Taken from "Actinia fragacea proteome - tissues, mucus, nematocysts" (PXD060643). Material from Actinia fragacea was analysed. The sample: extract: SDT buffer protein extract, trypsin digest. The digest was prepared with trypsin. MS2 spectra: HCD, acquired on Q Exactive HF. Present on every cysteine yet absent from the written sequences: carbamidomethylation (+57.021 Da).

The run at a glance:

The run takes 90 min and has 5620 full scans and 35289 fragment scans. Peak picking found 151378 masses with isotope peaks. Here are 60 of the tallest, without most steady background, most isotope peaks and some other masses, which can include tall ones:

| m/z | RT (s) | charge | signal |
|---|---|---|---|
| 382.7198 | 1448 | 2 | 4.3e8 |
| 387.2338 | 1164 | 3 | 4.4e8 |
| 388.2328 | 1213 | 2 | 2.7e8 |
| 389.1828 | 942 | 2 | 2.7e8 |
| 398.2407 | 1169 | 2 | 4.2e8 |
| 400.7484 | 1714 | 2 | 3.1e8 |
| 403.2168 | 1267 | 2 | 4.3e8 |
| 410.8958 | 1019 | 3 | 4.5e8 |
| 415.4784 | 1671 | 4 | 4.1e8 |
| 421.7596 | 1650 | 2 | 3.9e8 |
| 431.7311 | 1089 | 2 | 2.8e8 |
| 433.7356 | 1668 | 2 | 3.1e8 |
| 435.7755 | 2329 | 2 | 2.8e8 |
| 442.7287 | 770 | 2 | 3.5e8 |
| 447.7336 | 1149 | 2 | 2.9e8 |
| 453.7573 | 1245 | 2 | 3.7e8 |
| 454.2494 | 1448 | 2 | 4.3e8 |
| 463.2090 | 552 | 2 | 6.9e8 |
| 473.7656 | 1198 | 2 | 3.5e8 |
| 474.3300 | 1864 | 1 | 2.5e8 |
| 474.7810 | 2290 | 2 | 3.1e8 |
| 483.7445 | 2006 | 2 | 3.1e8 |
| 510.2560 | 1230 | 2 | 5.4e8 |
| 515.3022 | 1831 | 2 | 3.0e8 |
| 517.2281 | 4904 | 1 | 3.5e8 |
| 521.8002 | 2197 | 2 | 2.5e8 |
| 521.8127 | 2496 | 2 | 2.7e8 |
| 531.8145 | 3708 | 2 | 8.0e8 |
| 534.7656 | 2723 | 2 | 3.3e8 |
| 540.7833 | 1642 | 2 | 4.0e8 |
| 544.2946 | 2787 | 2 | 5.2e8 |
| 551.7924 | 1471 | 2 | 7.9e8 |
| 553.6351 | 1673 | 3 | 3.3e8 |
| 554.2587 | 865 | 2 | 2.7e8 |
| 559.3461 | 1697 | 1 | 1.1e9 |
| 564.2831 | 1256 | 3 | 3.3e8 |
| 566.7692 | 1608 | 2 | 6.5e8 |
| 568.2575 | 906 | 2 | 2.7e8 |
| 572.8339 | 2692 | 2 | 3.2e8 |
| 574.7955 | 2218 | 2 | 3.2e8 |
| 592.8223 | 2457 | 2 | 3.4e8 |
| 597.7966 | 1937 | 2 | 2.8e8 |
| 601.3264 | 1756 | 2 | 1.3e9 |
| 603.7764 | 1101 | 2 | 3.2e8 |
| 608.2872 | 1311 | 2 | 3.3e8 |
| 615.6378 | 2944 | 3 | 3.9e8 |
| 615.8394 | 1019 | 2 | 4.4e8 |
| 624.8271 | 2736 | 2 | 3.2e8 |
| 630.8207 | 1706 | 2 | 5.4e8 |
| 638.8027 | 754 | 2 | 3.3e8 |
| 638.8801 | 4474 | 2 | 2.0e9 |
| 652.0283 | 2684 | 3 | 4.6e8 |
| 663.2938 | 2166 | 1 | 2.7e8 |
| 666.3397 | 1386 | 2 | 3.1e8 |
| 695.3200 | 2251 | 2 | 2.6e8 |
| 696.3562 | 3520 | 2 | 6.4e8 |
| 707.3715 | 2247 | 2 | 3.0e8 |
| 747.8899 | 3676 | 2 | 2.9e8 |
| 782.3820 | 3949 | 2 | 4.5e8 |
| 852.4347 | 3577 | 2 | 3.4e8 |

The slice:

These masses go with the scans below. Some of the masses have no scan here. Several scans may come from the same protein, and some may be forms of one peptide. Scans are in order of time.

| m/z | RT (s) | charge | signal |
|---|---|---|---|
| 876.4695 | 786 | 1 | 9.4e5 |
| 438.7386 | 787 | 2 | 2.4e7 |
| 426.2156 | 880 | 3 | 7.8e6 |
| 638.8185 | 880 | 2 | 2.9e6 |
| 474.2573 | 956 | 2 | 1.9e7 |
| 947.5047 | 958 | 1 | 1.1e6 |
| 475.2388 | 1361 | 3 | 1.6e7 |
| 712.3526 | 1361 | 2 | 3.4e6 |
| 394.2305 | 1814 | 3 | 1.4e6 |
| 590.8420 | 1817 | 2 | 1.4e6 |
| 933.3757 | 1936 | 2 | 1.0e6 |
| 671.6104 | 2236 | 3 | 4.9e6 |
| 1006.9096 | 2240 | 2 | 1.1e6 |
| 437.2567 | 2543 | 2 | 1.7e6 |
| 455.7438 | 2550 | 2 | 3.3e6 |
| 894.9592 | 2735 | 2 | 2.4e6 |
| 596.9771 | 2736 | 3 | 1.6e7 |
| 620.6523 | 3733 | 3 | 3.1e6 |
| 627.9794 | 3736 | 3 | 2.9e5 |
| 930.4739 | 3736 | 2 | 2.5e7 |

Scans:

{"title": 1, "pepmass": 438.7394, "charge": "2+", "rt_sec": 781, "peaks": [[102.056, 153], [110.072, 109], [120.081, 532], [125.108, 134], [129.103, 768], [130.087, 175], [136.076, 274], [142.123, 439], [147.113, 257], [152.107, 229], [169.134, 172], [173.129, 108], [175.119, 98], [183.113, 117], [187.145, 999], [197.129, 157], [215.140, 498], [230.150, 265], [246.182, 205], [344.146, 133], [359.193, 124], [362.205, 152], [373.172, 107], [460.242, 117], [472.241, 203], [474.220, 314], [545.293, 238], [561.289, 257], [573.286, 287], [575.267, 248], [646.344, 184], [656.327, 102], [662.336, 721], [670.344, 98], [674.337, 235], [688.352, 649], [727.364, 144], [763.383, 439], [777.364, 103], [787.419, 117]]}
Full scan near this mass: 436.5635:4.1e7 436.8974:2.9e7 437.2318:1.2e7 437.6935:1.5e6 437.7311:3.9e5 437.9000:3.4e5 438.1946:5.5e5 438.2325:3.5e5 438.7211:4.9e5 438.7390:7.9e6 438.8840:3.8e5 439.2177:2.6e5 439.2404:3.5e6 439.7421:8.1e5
Fragment matches: y1 +K at 147.113; y2 +V at 246.182; y5 +AED at 561.289; y6 +T at 662.336; y7 +T at 763.383; b2 +LT at 215.140; y1-H2O at 129.103; y1-NH3 at 130.087; y4-H2O at 472.241; b2-H2O at 197.129; a2 at 187.145; int. EDV at 344.146; Imm-E at 102.056
Match: LTTAEDVK [very high]

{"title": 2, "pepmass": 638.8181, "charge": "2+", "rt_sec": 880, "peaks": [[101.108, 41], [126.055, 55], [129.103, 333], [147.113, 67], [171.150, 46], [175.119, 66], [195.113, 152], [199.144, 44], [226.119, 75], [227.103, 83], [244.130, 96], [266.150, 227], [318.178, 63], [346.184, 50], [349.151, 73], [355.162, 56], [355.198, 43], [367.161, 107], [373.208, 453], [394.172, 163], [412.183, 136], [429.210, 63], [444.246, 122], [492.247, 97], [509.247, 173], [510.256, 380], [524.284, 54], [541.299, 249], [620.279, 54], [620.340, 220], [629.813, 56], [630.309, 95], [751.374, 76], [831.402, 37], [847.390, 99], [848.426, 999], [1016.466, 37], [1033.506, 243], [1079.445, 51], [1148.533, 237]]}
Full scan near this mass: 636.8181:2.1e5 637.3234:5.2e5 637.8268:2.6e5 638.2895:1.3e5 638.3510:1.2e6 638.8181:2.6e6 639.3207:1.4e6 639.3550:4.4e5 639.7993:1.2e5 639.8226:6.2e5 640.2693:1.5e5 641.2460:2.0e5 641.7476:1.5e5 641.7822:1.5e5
Fragment matches: y1 +R at 175.119; y4 +GGG at 346.184; y5 +Y at 509.247; y7 +LE at 751.374; y8 +P at 848.426; y10 +GQ at 1033.506; y11 +D at 1148.533; b2 +KD at 244.130; b4 +GQ at 429.210; y6-H2O at 620.279; y8-NH3 at 831.402; b2-H2O at 226.119; b2-NH3 at 227.103; b4-NH3 at 412.183; a1 at 101.108; parent-H2O 2+ at 629.813; parent-NH3 2+ at 630.309
Match: KDGQPLEYGGGR [very high]

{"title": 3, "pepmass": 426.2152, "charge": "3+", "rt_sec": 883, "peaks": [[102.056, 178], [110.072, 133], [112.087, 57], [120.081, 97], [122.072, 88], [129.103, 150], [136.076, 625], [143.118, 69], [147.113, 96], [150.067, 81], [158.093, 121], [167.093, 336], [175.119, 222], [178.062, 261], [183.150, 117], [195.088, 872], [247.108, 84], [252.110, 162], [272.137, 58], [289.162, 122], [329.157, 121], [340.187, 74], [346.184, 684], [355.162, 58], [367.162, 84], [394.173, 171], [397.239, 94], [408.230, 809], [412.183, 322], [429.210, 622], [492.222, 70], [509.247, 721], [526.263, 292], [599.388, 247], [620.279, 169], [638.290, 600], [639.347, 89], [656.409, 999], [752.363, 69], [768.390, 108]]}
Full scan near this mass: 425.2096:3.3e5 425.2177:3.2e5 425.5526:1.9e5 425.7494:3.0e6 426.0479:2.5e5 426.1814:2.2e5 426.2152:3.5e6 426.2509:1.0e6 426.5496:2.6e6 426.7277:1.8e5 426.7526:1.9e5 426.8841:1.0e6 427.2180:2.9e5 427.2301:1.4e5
The same neutral mass as scan 2, in a different charge state and at about the same time. Recurring here: that scan's b4, y1, y4 and y5.
Fragment matches: y1 +R at 175.119; y3 +GG at 289.162; y4 +G at 346.184; y5 +Y at 509.247; y6 +E at 638.290; b4 at 429.210; b5 +P at 526.263; b6 +L at 639.347; b7 +E at 768.390; y1-NH3 at 158.093; y3-NH3 at 272.137; y4-NH3 at 329.157; y5-NH3 at 492.222; y6-H2O at 620.279; b4-NH3 at 412.183; int. PLE at 340.187; Imm-E at 102.056; Imm-R-NH3 at 112.087; Imm-Y at 136.076
Match: KDGQPLEYGGGR [very high]

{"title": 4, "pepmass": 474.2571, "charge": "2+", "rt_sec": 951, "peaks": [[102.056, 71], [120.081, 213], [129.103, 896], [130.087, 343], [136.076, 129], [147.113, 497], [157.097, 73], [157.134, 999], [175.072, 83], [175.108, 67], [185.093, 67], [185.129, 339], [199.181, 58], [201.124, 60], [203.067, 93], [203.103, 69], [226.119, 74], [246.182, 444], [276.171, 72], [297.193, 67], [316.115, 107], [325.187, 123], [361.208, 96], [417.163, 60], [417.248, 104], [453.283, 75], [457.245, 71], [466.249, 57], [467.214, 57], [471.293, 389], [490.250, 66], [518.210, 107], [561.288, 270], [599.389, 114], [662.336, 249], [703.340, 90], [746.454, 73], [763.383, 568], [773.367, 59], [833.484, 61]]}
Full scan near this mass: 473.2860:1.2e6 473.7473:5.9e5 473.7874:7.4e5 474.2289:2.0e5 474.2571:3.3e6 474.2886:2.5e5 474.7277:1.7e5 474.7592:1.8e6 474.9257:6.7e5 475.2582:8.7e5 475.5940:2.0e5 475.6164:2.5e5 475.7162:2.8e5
Relative to scan 1, this peptide measures about 71.04 Da heavier. The peaks in common include scan 1's y1, y2, y5, y6 and y7.
Fragment matches: y1 +K at 147.113; y2 +V at 246.182; y3 +D at 361.208; y4 +E at 490.250; y5 +A at 561.288; y6 +T at 662.336; y7 +T at 763.383; b2 +AL at 185.129; y1-H2O at 129.103; y1-NH3 at 130.087; a2 at 157.134; int. TT-CO at 175.108; int. TT-H2O at 185.093; int. TT at 203.103; int. AED at 316.115; int. TAED at 417.163; Imm-E at 102.056
Match: ALTTAEDVK [very high]

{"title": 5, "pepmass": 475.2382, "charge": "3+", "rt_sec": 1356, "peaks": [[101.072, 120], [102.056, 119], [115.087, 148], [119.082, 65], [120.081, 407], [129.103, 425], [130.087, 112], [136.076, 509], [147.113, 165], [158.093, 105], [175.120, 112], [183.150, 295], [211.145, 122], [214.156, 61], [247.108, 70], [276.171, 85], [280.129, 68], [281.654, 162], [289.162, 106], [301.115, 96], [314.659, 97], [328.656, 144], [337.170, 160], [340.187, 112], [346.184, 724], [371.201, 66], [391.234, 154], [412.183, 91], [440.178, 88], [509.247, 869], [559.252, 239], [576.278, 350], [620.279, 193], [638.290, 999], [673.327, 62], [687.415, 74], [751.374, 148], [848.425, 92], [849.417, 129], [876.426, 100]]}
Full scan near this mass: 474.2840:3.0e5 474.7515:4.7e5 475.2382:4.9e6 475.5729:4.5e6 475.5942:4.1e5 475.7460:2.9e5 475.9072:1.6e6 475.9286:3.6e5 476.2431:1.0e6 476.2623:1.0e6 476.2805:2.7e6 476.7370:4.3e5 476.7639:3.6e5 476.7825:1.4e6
Against scan 3, the neutral mass is about 147.07 Da heavier. The peaks in common include scan 3's y1, y3, y4, y5 and y6. Moved by the same mass: scan 3's b4 to 576.278 (b5 here), b5 to 673.327 (b6 here).
Fragment matches: y1 +R at 175.120; y3 +GG at 289.162; y4 +G at 346.184; y5 +Y at 509.247; y6 +E at 638.290; y7 +L at 751.374; y8 +P at 848.425; b2 +FK at 276.171; b5 +DGQ at 576.278; b6 +P at 673.327; b6 2+ at 337.170; y1-NH3 at 158.093; y6-H2O at 620.279; b5-NH3 at 559.252; b5-NH3 2+ at 280.129; b6-NH3 2+ at 328.656; int. PL-CO at 183.150; int. PL at 211.145; int. DGQ at 301.115; int. PLE at 340.187; Imm-Q at 101.072; Imm-E at 102.056; Imm-F at 120.081; Imm-Y at 136.076
Match: FKDGQPLEYGGGR [very high]

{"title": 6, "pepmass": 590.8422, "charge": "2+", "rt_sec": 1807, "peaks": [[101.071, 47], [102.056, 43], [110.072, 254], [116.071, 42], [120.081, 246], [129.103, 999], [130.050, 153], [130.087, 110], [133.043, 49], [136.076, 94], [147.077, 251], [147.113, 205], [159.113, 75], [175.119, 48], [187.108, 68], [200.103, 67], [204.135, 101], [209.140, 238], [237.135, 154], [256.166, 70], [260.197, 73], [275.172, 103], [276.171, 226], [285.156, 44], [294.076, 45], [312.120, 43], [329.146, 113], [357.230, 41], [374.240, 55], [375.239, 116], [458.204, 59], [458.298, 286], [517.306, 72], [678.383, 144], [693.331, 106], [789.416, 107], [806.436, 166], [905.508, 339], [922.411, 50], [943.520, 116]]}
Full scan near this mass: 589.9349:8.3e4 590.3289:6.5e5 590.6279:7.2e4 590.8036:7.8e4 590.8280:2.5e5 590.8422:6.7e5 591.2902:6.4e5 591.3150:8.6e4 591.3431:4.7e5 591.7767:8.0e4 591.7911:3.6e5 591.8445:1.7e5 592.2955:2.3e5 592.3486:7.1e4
Fragment matches: y1 +K at 147.113; y2 +I at 260.197; y4 +PT at 458.298; y6 +GY at 678.383; y7 +Q at 806.436; y8 +V at 905.508; y9 2+ +K at 517.306; b2 +FK at 276.171; b3 +V at 375.239; y1-H2O at 129.103; y1-NH3 at 130.087; y7-NH3 at 789.416; b3-H2O at 357.230; int. VQG at 285.156; Imm-Q at 101.071; Imm-F at 120.081; Imm-Y at 136.076
Match: FKVQGYPTIK [very high]
Likely co-fragmented peptide: HVGDLGNIVAGK [z=2] - y2 at 204.135; b2 at 237.135; y3 at 275.172; y4 at 374.240; b7 at 693.331; y10 at 943.520

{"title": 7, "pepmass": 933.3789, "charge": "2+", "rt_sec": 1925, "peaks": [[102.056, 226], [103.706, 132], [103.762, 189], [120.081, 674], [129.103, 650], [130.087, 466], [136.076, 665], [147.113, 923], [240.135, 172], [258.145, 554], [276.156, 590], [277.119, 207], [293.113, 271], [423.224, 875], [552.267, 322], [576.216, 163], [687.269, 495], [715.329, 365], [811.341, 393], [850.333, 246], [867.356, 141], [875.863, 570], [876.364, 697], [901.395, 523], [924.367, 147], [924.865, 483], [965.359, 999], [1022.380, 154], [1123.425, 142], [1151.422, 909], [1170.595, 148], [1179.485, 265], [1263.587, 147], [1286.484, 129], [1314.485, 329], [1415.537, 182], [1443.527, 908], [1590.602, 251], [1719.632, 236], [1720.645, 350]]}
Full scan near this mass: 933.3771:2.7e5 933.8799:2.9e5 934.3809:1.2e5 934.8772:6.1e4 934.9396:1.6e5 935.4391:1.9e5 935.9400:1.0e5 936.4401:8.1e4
Fragment matches: y1 +K at 147.113; y2 +E at 276.156; y3 +F at 423.224; y4 +E at 552.267; y5 +Y at 715.329; y7 +GE at 901.395; y9 +YD at 1179.485; y13 2+ at 811.341; y14 2+ +E at 875.863; b6 at 687.269; b7 +Y at 850.333; b8 +D at 965.359; b9 +G at 1022.380; b10 +E at 1151.422; b10 2+ at 576.216; b11 +Y at 1314.485; b12 +E at 1443.527; b13 +F at 1590.602; b14 +E at 1719.632; y1-H2O at 129.103; y1-NH3 at 130.087; y2-H2O at 258.145; y14-NH3 2+ at 867.356; a10 at 1123.425; a11 at 1286.484; a12 at 1415.537; parent-H2O 2+ at 924.367; parent-NH3 2+ at 924.865; int. EF at 277.119; int. EY at 293.113; Imm-E at 102.056; Imm-F at 120.081; Imm-Y at 136.076; y14 2+ 13C at 876.364; b14 13C at 1720.645
Match: DEGRNDYDGEYEFEK [very high]

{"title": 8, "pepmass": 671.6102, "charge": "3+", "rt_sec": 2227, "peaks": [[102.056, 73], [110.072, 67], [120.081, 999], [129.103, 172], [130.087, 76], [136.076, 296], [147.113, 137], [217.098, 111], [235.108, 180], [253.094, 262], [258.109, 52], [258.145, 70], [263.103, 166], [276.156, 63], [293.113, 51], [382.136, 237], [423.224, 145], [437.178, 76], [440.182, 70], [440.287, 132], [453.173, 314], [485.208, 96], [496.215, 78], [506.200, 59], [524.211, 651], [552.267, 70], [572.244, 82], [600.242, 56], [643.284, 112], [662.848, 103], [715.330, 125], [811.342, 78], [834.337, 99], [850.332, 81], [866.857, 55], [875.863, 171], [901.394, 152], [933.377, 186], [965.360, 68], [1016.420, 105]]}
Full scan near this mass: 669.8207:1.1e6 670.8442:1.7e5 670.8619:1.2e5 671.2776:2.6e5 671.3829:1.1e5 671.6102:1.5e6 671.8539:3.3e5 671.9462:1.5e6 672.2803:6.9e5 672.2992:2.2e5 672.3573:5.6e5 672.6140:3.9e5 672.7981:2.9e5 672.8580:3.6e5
Against scan 7, this peptide measures about 147.07 Da heavier. The peaks in common include scan 7's y1, y2, y3, y4, y5, y7, y13 2+ and y14 2+. Moved by the same mass: scan 7's b6 to 834.337 (b7 here).
Fragment matches: y1 +K at 147.113; y2 +E at 276.156; y3 +F at 423.224; y4 +E at 552.267; y5 +Y at 715.330; y7 +GE at 901.394; y8 +D at 1016.420; y13 2+ at 811.342; y14 2+ +E at 875.863; y15 2+ +D at 933.377; b2 +FD at 263.103; b7 at 834.337; y1-H2O at 129.103; y1-NH3 at 130.087; y2-H2O at 258.145; y14-H2O 2+ at 866.857; a2 at 235.108; int. EY at 293.113; int. YEF at 440.182; Imm-E at 102.056; Imm-F at 120.081; Imm-Y at 136.076
Match: FDEGRNDYDGEYEFEK [very high]

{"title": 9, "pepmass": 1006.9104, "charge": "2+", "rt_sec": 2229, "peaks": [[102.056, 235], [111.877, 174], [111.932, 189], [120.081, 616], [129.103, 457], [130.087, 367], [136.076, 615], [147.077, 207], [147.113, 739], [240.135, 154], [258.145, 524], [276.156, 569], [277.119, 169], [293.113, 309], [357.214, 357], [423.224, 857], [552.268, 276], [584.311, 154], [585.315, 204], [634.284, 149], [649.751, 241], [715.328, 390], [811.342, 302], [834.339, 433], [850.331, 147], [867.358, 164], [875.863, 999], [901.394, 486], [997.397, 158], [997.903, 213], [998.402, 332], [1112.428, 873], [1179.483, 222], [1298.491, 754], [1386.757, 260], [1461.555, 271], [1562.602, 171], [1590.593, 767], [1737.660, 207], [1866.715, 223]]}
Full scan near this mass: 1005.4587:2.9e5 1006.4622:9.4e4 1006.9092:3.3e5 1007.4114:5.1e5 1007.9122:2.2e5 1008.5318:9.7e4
The same neutral mass as scan 8, at another charge and at about the same time. Shared peaks include scan 8's y1, y2, y3, y4, y5, y7, y13 2+ and y14 2+.
Fragment matches: y1 +K at 147.113; y2 +E at 276.156; y3 +F at 423.224; y4 +E at 552.268; y5 +Y at 715.328; y7 +GE at 901.394; y9 +YD at 1179.483; y13 2+ at 811.342; y14 2+ +E at 875.863; b7 at 834.339; b8 +Y at 997.397; b9 +D at 1112.428; b11 +GE at 1298.491; b11 2+ at 649.751; b12 +Y at 1461.555; b13 +E at 1590.593; b14 +F at 1737.660; b15 +E at 1866.715; y1-H2O at 129.103; y1-NH3 at 130.087; y2-H2O at 258.145; y14-NH3 2+ at 867.358; a13 at 1562.602; parent-H2O 2+ at 997.903; parent-NH3 2+ at 998.402; int. EF at 277.119; int. EY at 293.113; Imm-E at 102.056; Imm-F at 120.081; Imm-Y at 136.076
Match: FDEGRNDYDGEYEFEK [very high]

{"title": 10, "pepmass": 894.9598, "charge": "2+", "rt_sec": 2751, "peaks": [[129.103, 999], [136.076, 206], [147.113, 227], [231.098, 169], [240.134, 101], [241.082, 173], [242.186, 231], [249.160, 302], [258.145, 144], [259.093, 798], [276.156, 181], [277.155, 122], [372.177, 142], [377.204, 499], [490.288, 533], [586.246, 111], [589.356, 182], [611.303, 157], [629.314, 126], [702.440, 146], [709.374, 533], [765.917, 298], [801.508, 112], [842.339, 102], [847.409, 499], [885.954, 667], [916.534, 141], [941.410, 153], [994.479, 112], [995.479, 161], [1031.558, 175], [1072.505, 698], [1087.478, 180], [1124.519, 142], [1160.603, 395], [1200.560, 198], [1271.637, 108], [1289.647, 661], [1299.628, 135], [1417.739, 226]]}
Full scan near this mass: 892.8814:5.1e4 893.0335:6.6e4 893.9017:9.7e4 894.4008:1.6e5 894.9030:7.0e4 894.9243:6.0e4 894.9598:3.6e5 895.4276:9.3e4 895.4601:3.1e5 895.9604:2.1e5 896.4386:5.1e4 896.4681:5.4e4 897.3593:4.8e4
Fragment matches: y1 +K at 147.113; y2 +E at 276.156; y3 +T at 377.204; y4 +L at 490.288; y5 +V at 589.356; y6 +L at 702.440; y7 +V at 801.508; y8 +D at 916.534; y9 +D at 1031.558; y10 +E at 1160.603; y11 +E at 1289.647; y12 +K at 1417.739; y12 2+ at 709.374; y13 2+ +I at 765.917; b2 +EE at 259.093; b3 +I at 372.177; b5 +KE at 629.314; b9 at 1087.478; b10 +L at 1200.560; b11 +V at 1299.628; y1-H2O at 129.103; y2-H2O at 258.145; y11-H2O at 1271.637; b2-H2O at 241.082; b5-H2O at 611.303; a2 at 231.098; parent-H2O 2+ at 885.954; int. IK at 242.186
Match: EEIKEEDDVLVLTEK [very high]

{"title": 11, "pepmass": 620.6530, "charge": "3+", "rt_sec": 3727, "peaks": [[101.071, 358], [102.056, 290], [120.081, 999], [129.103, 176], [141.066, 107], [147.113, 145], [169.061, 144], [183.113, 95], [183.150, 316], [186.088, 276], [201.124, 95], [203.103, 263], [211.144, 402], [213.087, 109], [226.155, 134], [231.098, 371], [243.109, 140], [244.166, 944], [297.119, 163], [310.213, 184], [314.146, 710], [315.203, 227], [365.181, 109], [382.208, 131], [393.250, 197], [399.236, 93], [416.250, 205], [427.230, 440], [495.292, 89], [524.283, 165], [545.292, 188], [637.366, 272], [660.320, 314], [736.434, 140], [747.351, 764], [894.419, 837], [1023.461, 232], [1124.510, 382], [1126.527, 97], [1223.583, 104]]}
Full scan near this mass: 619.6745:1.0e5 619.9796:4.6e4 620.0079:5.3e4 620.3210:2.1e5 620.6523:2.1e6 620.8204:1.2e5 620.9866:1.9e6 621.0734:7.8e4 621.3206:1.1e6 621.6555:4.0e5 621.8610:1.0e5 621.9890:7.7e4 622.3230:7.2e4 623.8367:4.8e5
Fragment matches: y1 +K at 147.113; y2 +P at 244.166; y3 +A at 315.203; y4 +T at 416.250; y5 +E at 545.292; y6 +D at 660.320; y7 +S at 747.351; y8 +F at 894.419; y9 +E at 1023.461; y10 +T at 1124.510; y11 +V at 1223.583; b2 +AN at 186.088; b3 +Q at 314.146; b4 +L at 427.230; b5 +P at 524.283; b6 +L at 637.366; b7 +V at 736.434; y1-H2O at 129.103; y2-H2O at 226.155; b2-NH3 at 169.061; b3-NH3 at 297.119; a4 at 399.236; int. VT-H2O at 183.113; int. LP-CO at 183.150; int. VT at 201.124; int. TE-CO at 203.103; int. LP at 211.144; int. TE-H2O at 213.087; int. TE at 231.098; int. NQ at 243.109; int. PLV at 310.213; Imm-Q at 101.071; Imm-E at 102.056; Imm-F at 120.081
Match: ANQLPLVTEFSDETAPK [very high]

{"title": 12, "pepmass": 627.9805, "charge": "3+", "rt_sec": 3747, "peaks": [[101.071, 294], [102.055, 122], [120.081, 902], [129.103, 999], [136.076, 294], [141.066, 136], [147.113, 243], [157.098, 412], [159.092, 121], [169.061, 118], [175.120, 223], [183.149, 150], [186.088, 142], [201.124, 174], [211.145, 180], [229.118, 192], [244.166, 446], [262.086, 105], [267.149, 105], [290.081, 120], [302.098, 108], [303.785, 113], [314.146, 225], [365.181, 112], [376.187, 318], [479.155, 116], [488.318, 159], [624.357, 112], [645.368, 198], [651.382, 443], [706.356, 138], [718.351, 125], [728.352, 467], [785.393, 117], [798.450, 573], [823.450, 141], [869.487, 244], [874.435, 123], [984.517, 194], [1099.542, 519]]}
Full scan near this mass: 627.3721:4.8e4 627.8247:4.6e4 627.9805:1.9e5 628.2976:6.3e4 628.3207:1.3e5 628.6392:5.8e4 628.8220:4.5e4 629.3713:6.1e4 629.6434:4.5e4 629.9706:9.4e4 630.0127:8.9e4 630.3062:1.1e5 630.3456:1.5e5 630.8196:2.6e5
Fragment matches: y1 +K at 147.113; y2 +P at 244.166; y13 2+ at 728.352; b2 +AN at 186.088; b3 +Q at 314.146; y1-H2O at 129.103; b2-NH3 at 169.061; Imm-Q at 101.071; Imm-E at 102.055; Imm-F at 120.081
Match: ANQLPLVTEFSDETAPK and a sodium ion in place of a proton (+21.982 Da), position not fixed by the fragments [low]

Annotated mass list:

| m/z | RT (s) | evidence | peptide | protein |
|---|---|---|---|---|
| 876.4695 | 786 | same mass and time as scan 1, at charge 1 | LTTAEDVK | Protein disulfide-isomerase (A0A6P8I2E5) |
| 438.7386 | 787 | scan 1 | LTTAEDVK | Protein disulfide-isomerase (A0A6P8I2E5) |
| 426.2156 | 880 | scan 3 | KDGQPLEYGGGR | Protein disulfide-isomerase (A0A6P8I2E5) |
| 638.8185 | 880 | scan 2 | KDGQPLEYGGGR | Protein disulfide-isomerase (A0A6P8I2E5) |
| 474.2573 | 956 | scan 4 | ALTTAEDVK | Protein disulfide-isomerase (A0A6P8I2E5) |
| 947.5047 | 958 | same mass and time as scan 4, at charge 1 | ALTTAEDVK | Protein disulfide-isomerase (A0A6P8I2E5) |
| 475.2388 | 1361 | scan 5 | FKDGQPLEYGGGR | Protein disulfide-isomerase (A0A6P8I2E5) |
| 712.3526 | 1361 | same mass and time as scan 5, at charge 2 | FKDGQPLEYGGGR | Protein disulfide-isomerase (A0A6P8I2E5) |
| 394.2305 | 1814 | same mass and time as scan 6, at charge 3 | FKVQGYPTIK | Protein disulfide-isomerase (A0A6P8I2E5) |
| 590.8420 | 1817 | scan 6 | FKVQGYPTIK | Protein disulfide-isomerase (A0A6P8I2E5) |
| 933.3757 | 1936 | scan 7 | DEGRNDYDGEYEFEK | Protein disulfide-isomerase (A0A6P8I2E5) |
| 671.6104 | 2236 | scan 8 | FDEGRNDYDGEYEFEK | Protein disulfide-isomerase (A0A6P8I2E5) |
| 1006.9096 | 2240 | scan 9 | FDEGRNDYDGEYEFEK | Protein disulfide-isomerase (A0A6P8I2E5) |
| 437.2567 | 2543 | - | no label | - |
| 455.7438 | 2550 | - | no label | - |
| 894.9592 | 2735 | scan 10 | EEIKEEDDVLVLTEK | Protein disulfide-isomerase (A0A6P8I2E5) |
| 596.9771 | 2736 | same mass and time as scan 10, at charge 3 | EEIKEEDDVLVLTEK | Protein disulfide-isomerase (A0A6P8I2E5) |
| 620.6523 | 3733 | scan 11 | ANQLPLVTEFSDETAPK | Protein disulfide-isomerase (A0A6P8I2E5) |
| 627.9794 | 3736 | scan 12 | ANQLPLVTEFSDETAPK + a sodium ion in place of a proton (+21.982 Da) (site open) (only a guess) | Protein disulfide-isomerase (A0A6P8I2E5), if the peptide is right |
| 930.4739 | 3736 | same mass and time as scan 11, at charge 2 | ANQLPLVTEFSDETAPK | Protein disulfide-isomerase (A0A6P8I2E5) |

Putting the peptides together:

- Scans 1, 2, 3, 4, 5, 6, 7, 8, 9, 10 and 11: 9 peptides of Protein disulfide-isomerase (LOC116295368, A0A6P8I2E5, Actinia tenebrosa). These scans cover residues 18-32, 94-103, 105-117, 136-144, 205-220 and 227-243 of its 517 residues. Scan 12 may belong here too.